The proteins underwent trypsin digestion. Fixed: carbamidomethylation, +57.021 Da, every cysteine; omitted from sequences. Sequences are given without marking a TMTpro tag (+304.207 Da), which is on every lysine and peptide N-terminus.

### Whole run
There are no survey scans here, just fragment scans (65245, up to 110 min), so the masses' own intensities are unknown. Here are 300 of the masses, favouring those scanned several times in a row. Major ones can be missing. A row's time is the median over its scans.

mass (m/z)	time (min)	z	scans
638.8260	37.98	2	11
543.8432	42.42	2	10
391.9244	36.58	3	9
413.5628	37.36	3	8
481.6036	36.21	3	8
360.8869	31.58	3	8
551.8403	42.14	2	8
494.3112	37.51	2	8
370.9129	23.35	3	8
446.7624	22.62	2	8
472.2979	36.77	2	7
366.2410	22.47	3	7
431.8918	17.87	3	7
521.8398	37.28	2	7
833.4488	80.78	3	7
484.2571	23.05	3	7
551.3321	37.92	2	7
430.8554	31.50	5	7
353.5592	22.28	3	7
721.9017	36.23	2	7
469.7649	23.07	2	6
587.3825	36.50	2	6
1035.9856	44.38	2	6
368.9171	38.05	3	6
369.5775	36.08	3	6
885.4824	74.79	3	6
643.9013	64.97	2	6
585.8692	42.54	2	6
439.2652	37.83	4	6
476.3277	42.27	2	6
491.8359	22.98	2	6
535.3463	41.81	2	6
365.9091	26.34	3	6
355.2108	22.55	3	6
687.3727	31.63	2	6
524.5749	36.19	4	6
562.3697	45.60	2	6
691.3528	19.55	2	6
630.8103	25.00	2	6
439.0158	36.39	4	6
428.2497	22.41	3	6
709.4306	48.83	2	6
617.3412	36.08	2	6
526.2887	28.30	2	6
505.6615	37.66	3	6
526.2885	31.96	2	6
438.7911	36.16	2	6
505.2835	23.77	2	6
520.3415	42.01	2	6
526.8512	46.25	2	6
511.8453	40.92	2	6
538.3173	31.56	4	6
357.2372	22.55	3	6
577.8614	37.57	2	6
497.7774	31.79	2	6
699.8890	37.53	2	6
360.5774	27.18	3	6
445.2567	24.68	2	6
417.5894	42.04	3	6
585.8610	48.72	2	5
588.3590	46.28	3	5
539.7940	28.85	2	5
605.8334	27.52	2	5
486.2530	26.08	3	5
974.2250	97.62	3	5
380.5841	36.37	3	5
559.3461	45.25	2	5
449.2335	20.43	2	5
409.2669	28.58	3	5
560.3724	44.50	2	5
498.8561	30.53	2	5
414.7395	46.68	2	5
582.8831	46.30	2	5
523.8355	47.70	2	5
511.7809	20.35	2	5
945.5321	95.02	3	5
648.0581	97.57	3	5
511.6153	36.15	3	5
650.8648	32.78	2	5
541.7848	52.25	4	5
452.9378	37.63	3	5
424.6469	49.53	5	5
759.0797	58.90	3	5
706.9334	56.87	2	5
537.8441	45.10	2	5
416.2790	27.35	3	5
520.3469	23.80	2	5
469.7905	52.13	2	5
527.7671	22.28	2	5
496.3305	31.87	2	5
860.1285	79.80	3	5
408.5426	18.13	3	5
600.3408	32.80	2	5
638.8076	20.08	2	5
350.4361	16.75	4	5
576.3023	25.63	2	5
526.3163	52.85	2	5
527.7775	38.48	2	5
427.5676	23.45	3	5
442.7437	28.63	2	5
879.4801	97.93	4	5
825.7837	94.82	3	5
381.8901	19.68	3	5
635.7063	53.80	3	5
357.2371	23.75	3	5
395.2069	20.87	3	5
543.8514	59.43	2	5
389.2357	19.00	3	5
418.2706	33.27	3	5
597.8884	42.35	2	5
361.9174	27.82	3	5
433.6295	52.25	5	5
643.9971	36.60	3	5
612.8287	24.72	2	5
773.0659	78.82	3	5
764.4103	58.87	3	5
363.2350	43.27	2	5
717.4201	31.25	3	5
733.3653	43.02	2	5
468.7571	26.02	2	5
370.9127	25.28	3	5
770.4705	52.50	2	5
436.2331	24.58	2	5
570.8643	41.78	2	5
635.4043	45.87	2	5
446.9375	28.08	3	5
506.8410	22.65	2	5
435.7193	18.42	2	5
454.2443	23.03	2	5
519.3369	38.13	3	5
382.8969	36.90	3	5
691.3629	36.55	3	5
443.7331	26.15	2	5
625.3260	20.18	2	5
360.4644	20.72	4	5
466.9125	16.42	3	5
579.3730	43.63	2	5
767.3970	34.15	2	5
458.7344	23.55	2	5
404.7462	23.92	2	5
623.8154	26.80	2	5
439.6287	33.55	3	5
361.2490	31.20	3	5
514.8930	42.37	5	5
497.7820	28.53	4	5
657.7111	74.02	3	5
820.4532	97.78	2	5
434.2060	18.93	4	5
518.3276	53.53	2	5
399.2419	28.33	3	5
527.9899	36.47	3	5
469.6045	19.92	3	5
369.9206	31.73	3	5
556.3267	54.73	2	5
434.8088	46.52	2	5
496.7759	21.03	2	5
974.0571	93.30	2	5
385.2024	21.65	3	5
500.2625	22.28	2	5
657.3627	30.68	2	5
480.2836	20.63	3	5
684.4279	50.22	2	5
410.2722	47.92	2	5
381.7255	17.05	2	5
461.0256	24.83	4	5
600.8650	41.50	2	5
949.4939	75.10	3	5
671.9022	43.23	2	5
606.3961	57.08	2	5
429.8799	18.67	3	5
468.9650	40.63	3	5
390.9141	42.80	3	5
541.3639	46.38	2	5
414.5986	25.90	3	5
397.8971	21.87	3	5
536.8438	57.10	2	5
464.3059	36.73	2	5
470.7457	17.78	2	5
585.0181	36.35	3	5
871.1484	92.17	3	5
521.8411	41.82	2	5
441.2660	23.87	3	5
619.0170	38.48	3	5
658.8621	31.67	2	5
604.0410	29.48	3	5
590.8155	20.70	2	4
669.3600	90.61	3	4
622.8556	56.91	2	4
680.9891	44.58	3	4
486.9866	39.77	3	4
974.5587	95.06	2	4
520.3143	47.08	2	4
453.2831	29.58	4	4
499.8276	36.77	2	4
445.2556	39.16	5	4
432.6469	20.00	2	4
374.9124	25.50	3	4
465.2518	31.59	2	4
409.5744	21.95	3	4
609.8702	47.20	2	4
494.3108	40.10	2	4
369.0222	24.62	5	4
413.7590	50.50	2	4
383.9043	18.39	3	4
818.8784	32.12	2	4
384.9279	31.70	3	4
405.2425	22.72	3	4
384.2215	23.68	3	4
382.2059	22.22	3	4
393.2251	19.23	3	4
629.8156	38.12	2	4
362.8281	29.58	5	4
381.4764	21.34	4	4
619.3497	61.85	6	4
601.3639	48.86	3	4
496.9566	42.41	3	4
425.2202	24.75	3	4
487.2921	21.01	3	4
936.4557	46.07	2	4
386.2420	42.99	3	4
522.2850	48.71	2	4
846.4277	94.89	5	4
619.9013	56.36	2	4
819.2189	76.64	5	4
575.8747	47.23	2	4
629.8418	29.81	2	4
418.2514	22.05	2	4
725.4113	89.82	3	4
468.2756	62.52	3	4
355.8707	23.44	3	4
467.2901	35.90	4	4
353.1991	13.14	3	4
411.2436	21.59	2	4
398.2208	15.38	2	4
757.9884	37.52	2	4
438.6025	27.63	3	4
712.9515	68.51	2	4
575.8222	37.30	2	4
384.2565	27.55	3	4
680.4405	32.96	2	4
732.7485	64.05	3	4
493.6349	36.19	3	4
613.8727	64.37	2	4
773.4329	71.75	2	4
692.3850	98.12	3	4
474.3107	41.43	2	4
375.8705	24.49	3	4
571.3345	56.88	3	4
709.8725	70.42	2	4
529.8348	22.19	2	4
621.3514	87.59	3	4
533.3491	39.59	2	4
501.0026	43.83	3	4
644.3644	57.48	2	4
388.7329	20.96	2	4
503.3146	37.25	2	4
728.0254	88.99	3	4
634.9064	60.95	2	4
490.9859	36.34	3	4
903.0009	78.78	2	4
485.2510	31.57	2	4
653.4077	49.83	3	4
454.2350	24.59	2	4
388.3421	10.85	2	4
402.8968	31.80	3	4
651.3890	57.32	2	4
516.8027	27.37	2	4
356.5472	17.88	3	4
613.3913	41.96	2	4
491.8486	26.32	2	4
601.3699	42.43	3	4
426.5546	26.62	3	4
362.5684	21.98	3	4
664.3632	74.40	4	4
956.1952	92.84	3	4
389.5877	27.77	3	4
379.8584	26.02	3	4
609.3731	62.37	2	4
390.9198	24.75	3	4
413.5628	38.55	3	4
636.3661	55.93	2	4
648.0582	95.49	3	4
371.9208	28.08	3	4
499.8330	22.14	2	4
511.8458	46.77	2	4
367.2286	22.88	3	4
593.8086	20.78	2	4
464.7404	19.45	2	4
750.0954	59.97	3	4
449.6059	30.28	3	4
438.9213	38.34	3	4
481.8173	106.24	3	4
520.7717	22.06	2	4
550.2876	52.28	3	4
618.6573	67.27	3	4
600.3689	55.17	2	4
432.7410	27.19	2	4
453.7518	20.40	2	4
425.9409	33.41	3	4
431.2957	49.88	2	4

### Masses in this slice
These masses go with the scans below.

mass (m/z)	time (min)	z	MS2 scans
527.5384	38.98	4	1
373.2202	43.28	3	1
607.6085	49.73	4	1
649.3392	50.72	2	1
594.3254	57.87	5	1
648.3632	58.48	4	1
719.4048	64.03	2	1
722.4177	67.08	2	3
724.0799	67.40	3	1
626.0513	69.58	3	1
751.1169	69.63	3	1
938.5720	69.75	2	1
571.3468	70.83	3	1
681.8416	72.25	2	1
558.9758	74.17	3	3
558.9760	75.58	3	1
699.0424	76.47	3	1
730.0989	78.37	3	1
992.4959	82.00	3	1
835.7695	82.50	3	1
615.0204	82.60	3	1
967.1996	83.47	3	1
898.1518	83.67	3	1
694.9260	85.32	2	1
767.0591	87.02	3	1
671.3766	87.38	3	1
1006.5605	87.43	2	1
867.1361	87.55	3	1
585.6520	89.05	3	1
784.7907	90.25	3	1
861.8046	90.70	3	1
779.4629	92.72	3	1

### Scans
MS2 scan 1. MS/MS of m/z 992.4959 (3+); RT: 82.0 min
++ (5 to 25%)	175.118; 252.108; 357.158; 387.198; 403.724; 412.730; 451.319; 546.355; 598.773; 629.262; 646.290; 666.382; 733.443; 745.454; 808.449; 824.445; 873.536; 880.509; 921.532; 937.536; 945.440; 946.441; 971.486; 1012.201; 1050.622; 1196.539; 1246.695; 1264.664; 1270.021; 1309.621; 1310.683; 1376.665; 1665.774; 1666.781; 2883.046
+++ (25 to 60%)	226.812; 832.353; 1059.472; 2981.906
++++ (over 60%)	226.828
Call: M(ox)TIGTILMEPMQIHNIGENNNER - 0.99
Annotated peaks:
175.118  y1
357.158  internal PMQ
598.773  y10^2
629.262  y5-NH3
646.290  y5
666.382  b3
824.445  b5
832.353  y7
873.536  b6-CH4SO
937.536  b6
945.440  y8
946.441  y8 M+1
1050.622  b7
1059.472  y9
1196.539  y10
1246.695  b9-CH4SO
1309.621  y11
1665.774  y14
1666.781  y14 M+1

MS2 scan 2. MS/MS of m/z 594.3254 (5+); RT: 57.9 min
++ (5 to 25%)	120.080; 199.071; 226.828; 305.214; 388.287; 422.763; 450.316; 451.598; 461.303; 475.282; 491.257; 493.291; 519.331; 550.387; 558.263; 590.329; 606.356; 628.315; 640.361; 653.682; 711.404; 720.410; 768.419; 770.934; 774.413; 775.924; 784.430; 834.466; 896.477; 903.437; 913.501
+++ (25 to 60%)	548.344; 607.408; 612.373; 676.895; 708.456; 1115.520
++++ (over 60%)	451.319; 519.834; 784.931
Call: STFQQLPGTGVKPDQFHSQTR - 0.99
Annotated peaks:
120.080  immonium F
305.214  intact tag
475.282  b2-H2O
491.257  y4
493.291  b2
558.263  y9^2
628.315  y5
640.361  b3
653.682  y15^3
768.419  b4
774.413  y10^2
896.477  b5
903.437  y7
1115.520  y9

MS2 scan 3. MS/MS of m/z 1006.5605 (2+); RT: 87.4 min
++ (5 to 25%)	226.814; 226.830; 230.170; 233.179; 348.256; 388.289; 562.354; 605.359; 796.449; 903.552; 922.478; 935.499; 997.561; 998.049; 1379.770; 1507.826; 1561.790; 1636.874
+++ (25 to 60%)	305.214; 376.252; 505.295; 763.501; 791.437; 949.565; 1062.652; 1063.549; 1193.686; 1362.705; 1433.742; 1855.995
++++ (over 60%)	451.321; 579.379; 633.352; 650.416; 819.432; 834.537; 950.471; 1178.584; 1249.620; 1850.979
Call: AEQWMLDALAQK - 0.65; or AEQWMIDALAQK - 0.35
The sequence fits with Ile and with Leu.
Annotated peaks for the first candidate:
305.214  intact tag
348.256  a1
376.252  b1
451.321  y1
505.295  b2
562.354  y2-NH3
579.379  y2
605.359  a3
633.352  b3
650.416  y3
763.501  y4
791.437  a4
819.432  b4
834.537  y5
922.478  a5
949.565  y6
950.471  b5
997.561  precursor-H2O^2
998.049  precursor-NH3^2
1062.652  y7
1063.549  b6
1178.584  b7
1193.686  y8
1249.620  b8
1362.705  b9
1379.770  y9
1433.742  b10
1507.826  y10
1561.790  b11
1636.874  y11

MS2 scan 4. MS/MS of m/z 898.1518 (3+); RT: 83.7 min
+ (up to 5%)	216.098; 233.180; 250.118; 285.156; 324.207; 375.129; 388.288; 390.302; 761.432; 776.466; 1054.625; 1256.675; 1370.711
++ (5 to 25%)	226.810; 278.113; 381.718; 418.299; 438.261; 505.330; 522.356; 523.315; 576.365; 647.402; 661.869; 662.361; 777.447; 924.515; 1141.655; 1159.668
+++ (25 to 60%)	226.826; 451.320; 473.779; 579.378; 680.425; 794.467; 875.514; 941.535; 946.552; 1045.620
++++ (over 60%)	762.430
Call: ISAADIAVNYNDSLFNTGAK - 0.99
Annotated peaks:
216.098  internal NT
250.118  internal NY-CO
278.113  internal NY
285.156  internal AVN
390.302  a1
418.299  b1
451.320  y1
505.330  b2
522.356  y2
576.365  b3
579.378  y3
647.402  b4
680.425  y4
762.430  b5
777.447  y5-NH3
794.467  y5
875.514  b6
924.515  y6-NH3
941.535  y6
946.552  b7
1045.620  b8
1054.625  y7
1141.655  y8
1159.668  b9
1256.675  y9
1370.711  y10

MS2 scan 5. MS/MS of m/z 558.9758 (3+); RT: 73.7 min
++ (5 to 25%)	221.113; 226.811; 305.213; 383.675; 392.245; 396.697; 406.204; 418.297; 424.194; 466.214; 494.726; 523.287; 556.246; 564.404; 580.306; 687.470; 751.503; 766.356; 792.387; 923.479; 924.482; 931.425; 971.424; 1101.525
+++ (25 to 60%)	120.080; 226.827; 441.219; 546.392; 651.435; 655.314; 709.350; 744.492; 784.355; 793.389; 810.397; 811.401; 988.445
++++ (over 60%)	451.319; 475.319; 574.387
Call: LGVLGFEVDHER - 0.99
Annotated peaks:
120.080  immonium F
221.113  y3^2
305.213  intact tag
383.675  y6-H2O^2
418.297  b1
424.194  y3-NH3
441.219  y3
466.214  y7^2
475.319  b2
494.726  y8^2
546.392  a3
556.246  y4
574.387  b3
655.314  y5
687.470  b4
744.492  b5
784.355  y6
931.425  y7
971.424  y8-NH3
988.445  y8
1101.525  y9

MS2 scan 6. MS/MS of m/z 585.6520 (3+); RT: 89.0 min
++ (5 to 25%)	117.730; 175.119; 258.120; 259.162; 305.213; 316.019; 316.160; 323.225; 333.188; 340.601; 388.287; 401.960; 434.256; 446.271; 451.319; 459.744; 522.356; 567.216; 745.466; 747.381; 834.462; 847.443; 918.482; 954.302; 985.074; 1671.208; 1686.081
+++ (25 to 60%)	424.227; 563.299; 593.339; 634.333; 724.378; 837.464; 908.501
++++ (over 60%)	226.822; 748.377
Call: EQ(deam)ANVALMFLTGR - 0.99
Annotated peaks:
175.119  y1
305.213  intact tag
316.160  y3-NH3
333.188  y3
434.256  b1
446.271  y4
563.299  b2
593.339  y5
634.333  b3
724.378  y6
748.377  b4
837.464  y7
847.443  b5
908.501  y8
918.482  b6

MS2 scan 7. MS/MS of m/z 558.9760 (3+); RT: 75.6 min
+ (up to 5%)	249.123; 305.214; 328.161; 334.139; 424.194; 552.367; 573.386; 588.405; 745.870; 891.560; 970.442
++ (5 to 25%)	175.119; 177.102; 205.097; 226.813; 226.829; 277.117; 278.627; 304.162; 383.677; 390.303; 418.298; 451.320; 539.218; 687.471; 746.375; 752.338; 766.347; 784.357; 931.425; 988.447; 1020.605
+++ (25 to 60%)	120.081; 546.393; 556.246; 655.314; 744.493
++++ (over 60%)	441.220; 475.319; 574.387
Same precursor as scan 5, but 2 min later. Shared peaks include scan 5's b4, b5, y3, y4, y5, y6, y7 and y8.
Call: LGVLGFEVDHER - 0.99
Annotated peaks:
120.081  immonium F
175.119  y1
177.102  internal GF-CO
205.097  internal GF
249.123  internal FE-CO
277.117  internal FE
278.627  y4^2
304.162  y2
305.214  intact tag
328.161  y5^2
334.139  internal GFE
383.677  y6-H2O^2
390.303  a1
418.298  b1
424.194  y3-NH3
441.220  y3
475.319  b2
539.218  y4-NH3
546.393  a3
556.246  y4
574.387  b3
655.314  y5
687.471  b4
744.493  b5
766.347  y6-H2O
784.357  y6
891.560  b6
931.425  y7
970.442  y8-H2O
988.447  y8
1020.605  b7

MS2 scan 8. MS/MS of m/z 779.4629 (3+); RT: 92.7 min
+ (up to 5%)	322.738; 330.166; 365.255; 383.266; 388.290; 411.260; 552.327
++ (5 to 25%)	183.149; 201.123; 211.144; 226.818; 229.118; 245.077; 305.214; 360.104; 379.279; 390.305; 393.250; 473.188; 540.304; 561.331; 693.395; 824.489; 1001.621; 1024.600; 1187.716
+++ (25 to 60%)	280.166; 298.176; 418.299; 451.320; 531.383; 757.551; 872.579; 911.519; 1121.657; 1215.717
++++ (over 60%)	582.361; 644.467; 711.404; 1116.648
Call: ILLLDEDVPLSIEMK - 0.99
Annotated peaks:
183.149  internal PL-CO
201.123  internal LS
211.144  internal PL
229.118  internal LD
245.077  internal DE
280.166  internal PLS-H2O
298.176  internal PLS
305.214  intact tag
330.166  internal SIE
360.104  internal DED
390.305  a1
411.260  internal PLSI
418.299  b1
451.320  y1
473.188  internal LDED
531.383  b2
540.304  internal PLSIE
552.327  y7-H2O^2
561.331  y7^2
582.361  y2
644.467  b3
693.395  y3-H2O
711.404  y3
757.551  b4
824.489  y4
872.579  b5
911.519  y5
1001.621  b6
1024.600  y6
1116.648  b7
1121.657  y7
1187.716  a8
1215.717  b8

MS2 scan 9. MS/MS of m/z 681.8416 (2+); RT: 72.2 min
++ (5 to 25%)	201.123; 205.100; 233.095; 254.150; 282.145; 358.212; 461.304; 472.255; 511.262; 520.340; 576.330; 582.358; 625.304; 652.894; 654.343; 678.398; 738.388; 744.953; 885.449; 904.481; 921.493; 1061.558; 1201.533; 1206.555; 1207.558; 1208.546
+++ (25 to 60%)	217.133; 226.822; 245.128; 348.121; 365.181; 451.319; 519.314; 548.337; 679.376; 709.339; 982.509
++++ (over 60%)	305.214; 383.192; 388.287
Call: no peptide assigned

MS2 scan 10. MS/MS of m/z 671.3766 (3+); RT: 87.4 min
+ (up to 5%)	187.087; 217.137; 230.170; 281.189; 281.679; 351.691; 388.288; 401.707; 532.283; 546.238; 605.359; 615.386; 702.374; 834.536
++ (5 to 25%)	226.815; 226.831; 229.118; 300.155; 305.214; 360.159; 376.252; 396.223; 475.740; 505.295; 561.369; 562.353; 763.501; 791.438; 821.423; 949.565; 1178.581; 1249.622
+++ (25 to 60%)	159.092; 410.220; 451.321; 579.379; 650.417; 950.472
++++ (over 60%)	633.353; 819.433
Call: AEQWMLDALAQK - 0.65; or AEQWMIDALAQK - 0.35
The sequence fits with Ile and with Leu.
Annotated peaks for the first candidate:
159.092  immonium W
229.118  internal LD
281.679  y2-NH3^2
300.155  internal LDA
305.214  intact tag
360.159  internal MLD
376.252  b1
451.321  y1
505.295  b2
546.238  internal WMLD
561.369  y2-H2O
562.353  y2-NH3
579.379  y2
605.359  a3
633.353  b3
650.417  y3
763.501  y4
791.438  a4
819.433  b4
834.536  y5
949.565  y6
950.472  b5
1178.581  b7
1249.622  b8

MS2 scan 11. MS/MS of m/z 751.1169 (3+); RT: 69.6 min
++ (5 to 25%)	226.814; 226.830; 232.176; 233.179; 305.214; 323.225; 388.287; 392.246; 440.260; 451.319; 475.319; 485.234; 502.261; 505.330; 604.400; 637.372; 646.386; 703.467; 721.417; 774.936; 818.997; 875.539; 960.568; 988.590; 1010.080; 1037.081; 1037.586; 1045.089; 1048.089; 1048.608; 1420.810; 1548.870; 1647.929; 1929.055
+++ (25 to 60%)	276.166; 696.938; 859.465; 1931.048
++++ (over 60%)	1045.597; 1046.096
Call: SIVVQEKPFLPETR - 0.99
Annotated peaks:
276.166  y2
305.214  intact tag
392.246  b1
485.234  y4-NH3
502.261  y4
505.330  b2
604.400  b3
646.386  y8^2
696.938  b7^2
703.467  b4
774.936  y10^2
818.997  b9^2
859.465  y7
875.539  b10^2
960.568  b6
988.590  b12^2
1420.810  y9
1548.870  y10
1647.929  y11

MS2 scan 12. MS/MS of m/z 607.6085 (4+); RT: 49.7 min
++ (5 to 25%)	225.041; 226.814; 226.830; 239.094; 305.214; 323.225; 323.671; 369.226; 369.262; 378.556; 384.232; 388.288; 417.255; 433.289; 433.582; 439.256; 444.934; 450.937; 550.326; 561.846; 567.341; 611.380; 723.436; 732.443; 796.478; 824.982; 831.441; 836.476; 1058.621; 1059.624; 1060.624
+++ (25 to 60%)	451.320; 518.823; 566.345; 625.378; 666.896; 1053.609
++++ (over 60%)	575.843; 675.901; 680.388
Call: KQGNNVTLQGVNDK - 0.99
Annotated peaks:
305.214  intact tag
369.262  b1^2
433.289  b2^2
451.320  y1
518.823  b4^2
566.345  y2
575.843  b5^2
625.378  b6^2
666.896  b7-H2O^2
675.901  b7^2
680.388  y3
723.436  b8-H2O^2
732.443  b8^2
796.478  b9^2
824.982  b10^2
836.476  y5

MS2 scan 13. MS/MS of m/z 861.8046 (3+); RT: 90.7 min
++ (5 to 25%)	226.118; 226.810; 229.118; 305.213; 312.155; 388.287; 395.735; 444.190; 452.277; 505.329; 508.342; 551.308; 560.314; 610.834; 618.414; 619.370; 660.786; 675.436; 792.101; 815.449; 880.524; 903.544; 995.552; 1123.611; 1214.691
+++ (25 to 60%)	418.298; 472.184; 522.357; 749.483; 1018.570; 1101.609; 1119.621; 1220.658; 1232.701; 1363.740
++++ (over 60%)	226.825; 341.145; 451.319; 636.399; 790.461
Call: LSLGDLDTLMPQDMINAK - 0.99
Annotated peaks:
226.118  internal PQ
229.118  internal DL
305.213  intact tag
341.145  internal PQD
418.298  b1
451.319  y1
472.184  internal MPQD
505.329  b2
522.357  y2
610.834  y8^2
618.414  b3
619.370  y3-NH3
636.399  y3
675.436  b4
749.483  y4
790.461  b5
880.524  y5
903.544  b6
995.552  y6
1018.570  b7
1101.609  b8-H2O
1119.621  b8
1123.611  y7
1214.691  b9-H2O
1220.658  y8
1232.701  b9
1363.740  b10

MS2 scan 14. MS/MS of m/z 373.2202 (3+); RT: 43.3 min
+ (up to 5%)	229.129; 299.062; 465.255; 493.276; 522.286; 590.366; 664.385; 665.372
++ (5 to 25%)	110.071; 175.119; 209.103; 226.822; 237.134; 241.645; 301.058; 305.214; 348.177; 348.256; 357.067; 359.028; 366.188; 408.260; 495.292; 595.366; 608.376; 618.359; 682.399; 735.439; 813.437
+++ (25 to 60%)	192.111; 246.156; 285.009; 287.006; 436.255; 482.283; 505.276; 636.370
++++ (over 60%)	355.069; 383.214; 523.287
Call: MSLVHAR - 0.99
Annotated peaks:
110.071  immonium H
175.119  y1
192.111  y3^2
209.103  internal HA
229.129  y2-NH3
237.134  internal VH
241.645  y4^2
246.156  y2
305.214  intact tag
366.188  y3-NH3
383.214  y3
408.260  a1
436.255  b1
465.255  y4-NH3
482.283  y4
495.292  a2
505.276  b2-H2O
523.287  b2
595.366  y5
608.376  a3
618.359  b3-H2O
636.370  b3
664.385  y6-H2O
665.372  y6-NH3
682.399  y6
735.439  b4

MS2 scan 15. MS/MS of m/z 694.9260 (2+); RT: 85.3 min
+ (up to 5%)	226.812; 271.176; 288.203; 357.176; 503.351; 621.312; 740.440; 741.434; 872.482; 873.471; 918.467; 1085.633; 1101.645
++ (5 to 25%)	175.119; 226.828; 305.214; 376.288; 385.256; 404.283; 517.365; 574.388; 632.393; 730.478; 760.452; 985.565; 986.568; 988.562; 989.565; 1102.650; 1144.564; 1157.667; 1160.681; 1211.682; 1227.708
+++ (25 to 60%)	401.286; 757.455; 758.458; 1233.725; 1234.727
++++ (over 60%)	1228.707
Call: VLDQLDLLR - 0.99
Annotated peaks:
175.119  y1
271.176  y2-NH3
288.203  y2
305.214  intact tag
357.176  internal LDQ
376.288  a1
401.286  y3
404.283  b1
517.365  b2
632.393  b3
757.455  y6
760.452  b4
872.482  y7
985.565  y8
988.562  b6
1101.645  b7
Further peaks fit a co-eluting peptide: VVAVGLPPESMSLDIPR (3+), giving y3 385.256, b2 503.351, b3 574.388, b5 730.478, y8 918.467, y10 1144.564

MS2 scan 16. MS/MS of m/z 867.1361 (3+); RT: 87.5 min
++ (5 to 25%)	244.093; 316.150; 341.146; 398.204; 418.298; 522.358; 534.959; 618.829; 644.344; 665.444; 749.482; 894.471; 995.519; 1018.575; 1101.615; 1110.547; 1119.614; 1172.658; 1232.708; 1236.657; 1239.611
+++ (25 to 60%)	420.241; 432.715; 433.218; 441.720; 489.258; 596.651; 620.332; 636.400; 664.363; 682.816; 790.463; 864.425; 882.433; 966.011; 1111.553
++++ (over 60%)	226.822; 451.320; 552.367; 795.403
Relative to scan 13, the neutral mass is about 15.99 Da heavier. The peaks in common include scan 13's b5, b7, b8, b9, y1, y2, y3 and y4. Shifted by that mass, divided by the ion's charge: scan 13's y8 to 1236.657, y8^2 to 618.829.
Call: LSLGDLDTLMPQDM(ox)INAK - 0.95
Annotated peaks:
341.146  internal PQD
418.298  b1
451.320  y1
522.358  y2
618.829  y8^2
636.400  y3
749.482  y4
790.463  b5
1018.575  b7
1101.615  b8-H2O
1119.614  b8
1172.658  y8-CH4SO
1232.708  b9
1236.657  y8

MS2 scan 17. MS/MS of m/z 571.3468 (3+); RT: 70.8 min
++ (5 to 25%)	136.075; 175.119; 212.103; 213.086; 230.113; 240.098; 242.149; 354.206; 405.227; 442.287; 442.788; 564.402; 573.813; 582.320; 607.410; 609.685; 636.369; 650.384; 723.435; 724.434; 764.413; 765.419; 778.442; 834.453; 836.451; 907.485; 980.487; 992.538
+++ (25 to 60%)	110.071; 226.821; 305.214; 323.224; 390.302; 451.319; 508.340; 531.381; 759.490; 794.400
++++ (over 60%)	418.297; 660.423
Call: AM(ox)LAEVGLVGK - 0.90
Annotated peaks:
305.214  intact tag
451.319  y1
508.340  y2
607.410  y3
636.369  b3
836.451  b5
992.538  b7

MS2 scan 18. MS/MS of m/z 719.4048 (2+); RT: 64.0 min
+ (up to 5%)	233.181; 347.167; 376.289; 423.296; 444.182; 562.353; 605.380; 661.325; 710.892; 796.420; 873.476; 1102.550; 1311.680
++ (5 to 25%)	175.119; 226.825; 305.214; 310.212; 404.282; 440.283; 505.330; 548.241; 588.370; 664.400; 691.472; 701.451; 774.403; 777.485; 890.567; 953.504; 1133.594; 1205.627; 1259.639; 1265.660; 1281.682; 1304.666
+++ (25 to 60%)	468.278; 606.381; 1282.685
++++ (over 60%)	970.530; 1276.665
Call: YPVLLSNGDR - 0.99
Annotated peaks:
175.119  y1
305.214  intact tag
310.212  internal PVL
347.167  y3
423.296  internal PVLL
440.283  a1
444.182  y4-NH3
468.278  b1
548.241  y5
661.325  y6
664.400  b3
710.892  precursor-NH3^2
774.403  y7
777.485  b4
873.476  y8
890.567  b5
953.504  y9-NH3
970.530  y9

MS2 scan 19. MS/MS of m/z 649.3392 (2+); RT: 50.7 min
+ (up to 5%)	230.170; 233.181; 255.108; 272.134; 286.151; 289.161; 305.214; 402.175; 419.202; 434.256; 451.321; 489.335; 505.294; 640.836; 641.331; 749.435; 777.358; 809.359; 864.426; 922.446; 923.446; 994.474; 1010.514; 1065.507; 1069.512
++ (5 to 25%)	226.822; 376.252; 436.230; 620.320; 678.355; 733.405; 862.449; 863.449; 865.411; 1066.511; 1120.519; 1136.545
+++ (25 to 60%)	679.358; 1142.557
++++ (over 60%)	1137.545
Call: EADIEFNR - 0.99
Annotated peaks:
272.134  y2-NH3
289.161  y2
305.214  intact tag
419.202  y3-NH3
434.256  b1
436.230  y3
505.294  b2
620.320  b3
678.355  y5
733.405  b4
862.449  b5
864.426  y7

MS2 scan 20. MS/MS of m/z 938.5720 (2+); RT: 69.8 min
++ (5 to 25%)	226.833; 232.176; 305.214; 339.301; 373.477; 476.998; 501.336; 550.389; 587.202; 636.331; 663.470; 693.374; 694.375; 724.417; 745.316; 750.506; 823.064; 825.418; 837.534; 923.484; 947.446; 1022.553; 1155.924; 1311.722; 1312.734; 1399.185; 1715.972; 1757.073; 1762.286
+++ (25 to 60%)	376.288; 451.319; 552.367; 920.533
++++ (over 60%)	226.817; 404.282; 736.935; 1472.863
Call: VPPLAEQSSIVK - 0.99
Annotated peaks:
305.214  intact tag
376.288  a1
404.282  b1
451.319  y1
501.336  b2
550.389  y2
636.331  internal PPLAEQ
663.470  y3
736.935  y11^2
750.506  y4
837.534  y5
1472.863  y11

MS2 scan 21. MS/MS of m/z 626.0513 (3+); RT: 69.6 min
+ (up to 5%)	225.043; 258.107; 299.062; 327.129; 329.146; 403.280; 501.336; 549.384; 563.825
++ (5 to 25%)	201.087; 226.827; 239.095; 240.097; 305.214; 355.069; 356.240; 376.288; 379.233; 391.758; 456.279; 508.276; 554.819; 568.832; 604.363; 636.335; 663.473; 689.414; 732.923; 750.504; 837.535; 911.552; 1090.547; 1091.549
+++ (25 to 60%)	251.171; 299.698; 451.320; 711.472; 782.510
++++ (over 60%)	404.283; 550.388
Same neutral mass as scan 20, in a different charge state and at about the same time. Shared peaks include scan 20's b1, b2, y1, y2, y3, y4 and y5.
Call: VPPLAEQSSIVK - 0.99
Annotated peaks:
201.087  internal AE
240.097  internal EQ-H2O
258.107  internal EQ
305.214  intact tag
329.146  internal AEQ
376.288  a1
379.233  internal PPLA
404.283  b1
451.320  y1
501.336  b2
508.276  internal PPLAE
550.388  y2
636.335  internal PPLAEQ
663.473  y3
711.472  b4
750.504  y4
782.510  b5
837.535  y5
911.552  b6

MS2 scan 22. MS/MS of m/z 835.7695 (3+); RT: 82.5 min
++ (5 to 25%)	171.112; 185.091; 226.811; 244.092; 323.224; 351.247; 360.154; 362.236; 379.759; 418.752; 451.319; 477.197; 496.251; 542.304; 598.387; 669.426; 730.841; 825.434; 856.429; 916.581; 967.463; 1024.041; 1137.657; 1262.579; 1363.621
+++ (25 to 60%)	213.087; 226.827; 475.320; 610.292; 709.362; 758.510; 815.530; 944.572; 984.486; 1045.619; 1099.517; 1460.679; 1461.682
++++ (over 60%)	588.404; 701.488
Call: GILLGGETPTYDQFVNGTYR - 0.99
Annotated peaks:
171.112  internal LG
244.092  internal DQ
362.236  b1
475.320  b2
477.197  internal PTYD
496.251  y4
588.404  b3
610.292  y5
701.488  b4
709.362  y6
730.841  y12^2
758.510  b5
815.530  b6
856.429  y7
916.581  a7
944.572  b7
967.463  y8-NH3
984.486  y8
1045.619  b8
1099.517  y9
1262.579  y10
1363.621  y11
1460.679  y12
1461.682  y12 M+1

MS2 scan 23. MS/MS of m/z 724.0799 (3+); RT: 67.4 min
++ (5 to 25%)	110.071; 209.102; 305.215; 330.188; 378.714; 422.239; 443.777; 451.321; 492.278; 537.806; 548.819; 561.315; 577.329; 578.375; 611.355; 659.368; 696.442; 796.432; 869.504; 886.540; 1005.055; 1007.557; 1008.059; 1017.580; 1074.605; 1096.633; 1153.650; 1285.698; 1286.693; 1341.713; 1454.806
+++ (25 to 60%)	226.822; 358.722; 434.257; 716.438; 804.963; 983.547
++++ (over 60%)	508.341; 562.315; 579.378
Call: EQPPINIGMGLHAGK - 0.99
Annotated peaks:
110.071  immonium H
209.102  internal HA
305.215  intact tag
358.722  y4^2
422.239  internal PPIN
434.257  b1
443.777  y6^2
451.321  y1
508.341  y2
537.806  y8^2
562.315  b2
579.378  y3
659.368  b3
716.438  y4
796.432  b12^2
804.963  y13^2
869.504  b5
886.540  y6
983.547  b6
1017.580  y7
1074.605  y8
1096.633  b7
1153.650  b8
1341.713  b10
1454.806  b11

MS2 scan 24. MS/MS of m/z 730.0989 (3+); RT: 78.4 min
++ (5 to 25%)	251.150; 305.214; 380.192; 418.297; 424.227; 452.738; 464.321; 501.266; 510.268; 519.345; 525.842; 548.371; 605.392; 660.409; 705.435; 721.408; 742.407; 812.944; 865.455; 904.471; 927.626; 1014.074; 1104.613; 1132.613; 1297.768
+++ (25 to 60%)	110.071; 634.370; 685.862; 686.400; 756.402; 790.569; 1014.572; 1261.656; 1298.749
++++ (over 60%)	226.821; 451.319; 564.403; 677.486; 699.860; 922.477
Call: TLDSGSGPIEHLILK - 0.99
Annotated peaks:
110.071  immonium H
251.150  internal HL
305.214  intact tag
380.192  internal IEH
451.319  y1
464.321  y5^2
519.345  b2
564.403  y2
634.370  b3
677.486  y3
699.860  b11^2
721.408  b4
756.402  b12^2
790.569  y4
812.944  b13^2
865.455  b6
904.471  b7-H2O
922.477  b7
927.626  y5
1104.613  a9
1132.613  b9
1261.656  b10

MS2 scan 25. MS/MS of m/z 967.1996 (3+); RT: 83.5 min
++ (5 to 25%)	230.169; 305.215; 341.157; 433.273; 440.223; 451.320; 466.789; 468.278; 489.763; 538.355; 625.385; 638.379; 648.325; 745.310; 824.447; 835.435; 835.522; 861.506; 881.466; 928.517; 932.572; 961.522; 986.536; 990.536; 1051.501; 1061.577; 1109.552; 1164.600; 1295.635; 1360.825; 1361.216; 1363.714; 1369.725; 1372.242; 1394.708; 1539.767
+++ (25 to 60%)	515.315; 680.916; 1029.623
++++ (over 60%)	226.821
Call: QGMVDESLLFDKPATSLIGNR - 0.90
Annotated peaks:
305.215  intact tag
433.273  b1
680.916  y10^2
835.435  b5
928.517  y9
961.522  precursor-NH3^3
986.536  b12^2
1051.501  b7
1061.577  b14-H2O^2
1164.600  b8
1360.825  y10
1539.767  b11

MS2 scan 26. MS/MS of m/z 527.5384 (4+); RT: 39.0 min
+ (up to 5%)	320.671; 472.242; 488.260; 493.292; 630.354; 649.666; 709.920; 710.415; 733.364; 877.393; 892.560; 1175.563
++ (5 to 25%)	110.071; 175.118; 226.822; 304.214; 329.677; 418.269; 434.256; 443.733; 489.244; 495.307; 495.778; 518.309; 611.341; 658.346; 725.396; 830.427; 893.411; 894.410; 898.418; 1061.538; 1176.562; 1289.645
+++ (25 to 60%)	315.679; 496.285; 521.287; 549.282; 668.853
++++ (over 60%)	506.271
Call: ESHLN(deam)GEAEVEKR - 0.99
Annotated peaks:
110.071  immonium H
175.118  y1
304.214  y2^2
320.671  b3-H2O^2
329.677  b3^2
418.269  y4^2
434.256  b1
443.733  b5^2
472.242  b6^2
493.292  a2
518.309  y6^2
521.287  b2
611.341  y8^2
630.354  a3
658.346  b3
668.853  y9^2
725.396  y10^2

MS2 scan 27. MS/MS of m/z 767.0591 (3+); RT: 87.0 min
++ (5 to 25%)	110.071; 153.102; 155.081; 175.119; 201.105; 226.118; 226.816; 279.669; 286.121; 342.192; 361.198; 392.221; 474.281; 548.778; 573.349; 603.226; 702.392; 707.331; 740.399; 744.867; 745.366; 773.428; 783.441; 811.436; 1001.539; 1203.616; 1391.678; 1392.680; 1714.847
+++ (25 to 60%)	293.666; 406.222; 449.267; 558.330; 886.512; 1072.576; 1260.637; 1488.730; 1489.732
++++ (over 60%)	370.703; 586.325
Call: SGHPGAPMGMADIAEVLWR - 0.99
Annotated peaks:
110.071  immonium H
155.081  internal PG
175.119  y1
226.118  internal PGA
286.121  internal PMG
293.666  b3^2
342.192  b4^2
361.198  y2
370.703  b5^2
406.222  b6^2
449.267  b2
474.281  y3
548.778  b9^2
558.330  a3
573.349  y4
586.325  b3
603.226  internal PMGMAD
702.392  y5
707.331  b12^2
740.399  b5
744.867  y13^2
745.366  y13^2 M+1
773.428  y6
783.441  a6
811.436  b6
886.512  y7
1001.539  y8
1072.576  y9
1203.616  y10
1260.637  y11
1391.678  y12
1392.680  y12 M+1
1488.730  y13
1489.732  y13 M+1

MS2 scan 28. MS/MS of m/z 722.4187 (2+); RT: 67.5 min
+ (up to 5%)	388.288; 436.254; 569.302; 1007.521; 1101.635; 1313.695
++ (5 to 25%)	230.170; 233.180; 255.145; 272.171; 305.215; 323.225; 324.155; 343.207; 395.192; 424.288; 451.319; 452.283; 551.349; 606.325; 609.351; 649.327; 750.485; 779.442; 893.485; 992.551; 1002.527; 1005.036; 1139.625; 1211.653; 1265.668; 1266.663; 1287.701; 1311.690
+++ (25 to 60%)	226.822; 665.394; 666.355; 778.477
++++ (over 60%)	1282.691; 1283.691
Call: FVNLPPEAPR - 0.99
Annotated peaks:
255.145  y2-NH3
272.171  y2
305.215  intact tag
324.155  internal PPE
343.207  y3
395.192  internal PPEA
424.288  a1
452.283  b1
551.349  b2
569.302  y5
649.327  y6-NH3
665.394  b3
666.355  y6
750.485  a4
778.477  b4
779.442  y7
893.485  y8
992.551  y9
1101.635  b7

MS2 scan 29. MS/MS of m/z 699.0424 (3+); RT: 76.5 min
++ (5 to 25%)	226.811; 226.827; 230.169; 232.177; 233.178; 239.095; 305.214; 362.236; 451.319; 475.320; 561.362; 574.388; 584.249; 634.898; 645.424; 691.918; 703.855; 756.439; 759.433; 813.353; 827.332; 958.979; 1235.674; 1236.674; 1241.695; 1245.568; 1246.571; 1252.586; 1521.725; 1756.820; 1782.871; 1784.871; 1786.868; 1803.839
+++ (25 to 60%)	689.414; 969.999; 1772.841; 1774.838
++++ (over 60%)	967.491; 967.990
Call: GLVDKFNEYMDR - 0.99
Annotated peaks:
305.214  intact tag
362.236  b1
475.320  b2
561.362  b5^2
574.388  b3
584.249  y4
634.898  b6^2
689.414  b4
691.918  b7^2
703.855  y8^2
756.439  b8^2
827.332  y6
1521.725  y9

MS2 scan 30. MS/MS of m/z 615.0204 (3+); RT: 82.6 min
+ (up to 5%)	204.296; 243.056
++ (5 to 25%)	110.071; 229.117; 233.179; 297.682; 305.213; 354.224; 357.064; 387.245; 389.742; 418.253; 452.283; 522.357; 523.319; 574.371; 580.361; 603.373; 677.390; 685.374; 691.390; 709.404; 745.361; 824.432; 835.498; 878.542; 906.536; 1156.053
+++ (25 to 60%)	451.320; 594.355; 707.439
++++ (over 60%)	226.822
Call: FAALAGAIDEEK - 0.99
Annotated peaks:
229.117  internal ID
305.213  intact tag
451.320  y1
452.283  b1
523.319  b2
580.361  y2
594.355  b3
691.390  y3-H2O
707.439  b4
709.404  y3
824.432  y4
835.498  b6
878.542  a7
906.536  b7

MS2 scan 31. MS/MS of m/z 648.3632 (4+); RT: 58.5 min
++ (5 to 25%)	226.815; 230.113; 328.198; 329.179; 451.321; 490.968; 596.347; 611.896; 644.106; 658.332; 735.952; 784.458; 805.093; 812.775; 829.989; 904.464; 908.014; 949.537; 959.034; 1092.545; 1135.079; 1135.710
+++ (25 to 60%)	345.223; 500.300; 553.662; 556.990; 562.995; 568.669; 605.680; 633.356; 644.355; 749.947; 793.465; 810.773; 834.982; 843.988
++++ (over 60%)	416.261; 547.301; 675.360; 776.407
Call: RKLESFESTQTQMAGLR - 0.99
Annotated peaks:
230.113  internal TQ
328.198  y3-NH3
345.223  y3
416.261  y4
500.300  b7^3
547.301  y5
562.995  b9^3
605.680  b10^3
611.896  b5^2
644.106  precursor-NH3^4
644.355  precursor-NH3^4 M+1
658.332  y6-NH3
675.360  y6
749.947  b7^2
776.407  y7
784.458  b8-H2O^2
793.465  b8^2
834.982  b9-H2O^2
843.988  b9^2
904.464  y8
908.014  b10^2
949.537  b11-H2O^2
1092.545  y10

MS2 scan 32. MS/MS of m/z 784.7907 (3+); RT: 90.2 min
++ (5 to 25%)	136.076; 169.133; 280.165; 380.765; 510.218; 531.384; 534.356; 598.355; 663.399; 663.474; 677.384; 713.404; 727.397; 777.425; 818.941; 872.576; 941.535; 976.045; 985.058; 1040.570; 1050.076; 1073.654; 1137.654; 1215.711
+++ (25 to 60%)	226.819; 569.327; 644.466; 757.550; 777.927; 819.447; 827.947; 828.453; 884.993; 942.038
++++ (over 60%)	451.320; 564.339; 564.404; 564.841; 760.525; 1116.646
Against scan 8, the neutral mass is about 15.98 Da heavier. Recurring here: that scan's b2, b3, b4, b5, b7, b8 and y1. Shifted by that mass, divided by the ion's charge: that scan's y2 to 598.355, y3 to 727.397, y7 to 1137.654, y7^2 to 569.327.
Call: ILLLDEDVPLSIEM(ox)K - 0.99
Annotated peaks:
451.320  y1
531.384  b2
534.356  y2-CH4SO
569.327  y7^2
598.355  y2
644.466  b3
663.399  y3-CH4SO
727.397  y3
757.550  b4
872.576  b5
1073.654  y7-CH4SO
1116.646  b7
1137.654  y7
1215.711  b8

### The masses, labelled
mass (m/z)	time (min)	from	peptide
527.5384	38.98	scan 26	ESHLN(deam)GEAEVEKR
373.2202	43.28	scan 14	MSLVHAR
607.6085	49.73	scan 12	KQGNNVTLQGVNDK
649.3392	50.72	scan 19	EADIEFNR
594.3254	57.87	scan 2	STFQQLPGTGVKPDQFHSQTR
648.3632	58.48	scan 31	RKLESFESTQTQMAGLR
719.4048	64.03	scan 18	YPVLLSNGDR
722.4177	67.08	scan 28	FVNLPPEAPR
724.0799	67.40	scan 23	EQPPINIGMGLHAGK
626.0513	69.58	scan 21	VPPLAEQSSIVK
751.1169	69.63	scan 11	SIVVQEKPFLPETR
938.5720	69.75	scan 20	VPPLAEQSSIVK
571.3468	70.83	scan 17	AM(ox)LAEVGLVGK
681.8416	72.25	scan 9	unlabelled
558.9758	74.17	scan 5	LGVLGFEVDHER
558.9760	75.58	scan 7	LGVLGFEVDHER
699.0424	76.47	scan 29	GLVDKFNEYMDR
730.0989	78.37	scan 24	TLDSGSGPIEHLILK
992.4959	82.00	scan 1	M(ox)TIGTILMEPMQIHNIGENNNER
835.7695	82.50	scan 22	GILLGGETPTYDQFVNGTYR
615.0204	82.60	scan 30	FAALAGAIDEEK
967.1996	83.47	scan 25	QGMVDESLLFDKPATSLIGNR
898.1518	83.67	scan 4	ISAADIAVNYNDSLFNTGAK
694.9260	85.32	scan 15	VLDQLDLLR
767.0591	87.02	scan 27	SGHPGAPMGMADIAEVLWR
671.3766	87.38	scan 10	AEQWMLDALAQK (I or L uncertain)
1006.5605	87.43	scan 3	AEQWMLDALAQK (I or L uncertain)
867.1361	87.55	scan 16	LSLGDLDTLMPQDM(ox)INAK
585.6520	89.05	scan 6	EQ(deam)ANVALMFLTGR
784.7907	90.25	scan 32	ILLLDEDVPLSIEM(ox)K
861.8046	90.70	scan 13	LSLGDLDTLMPQDMINAK
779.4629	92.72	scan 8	ILLLDEDVPLSIEMK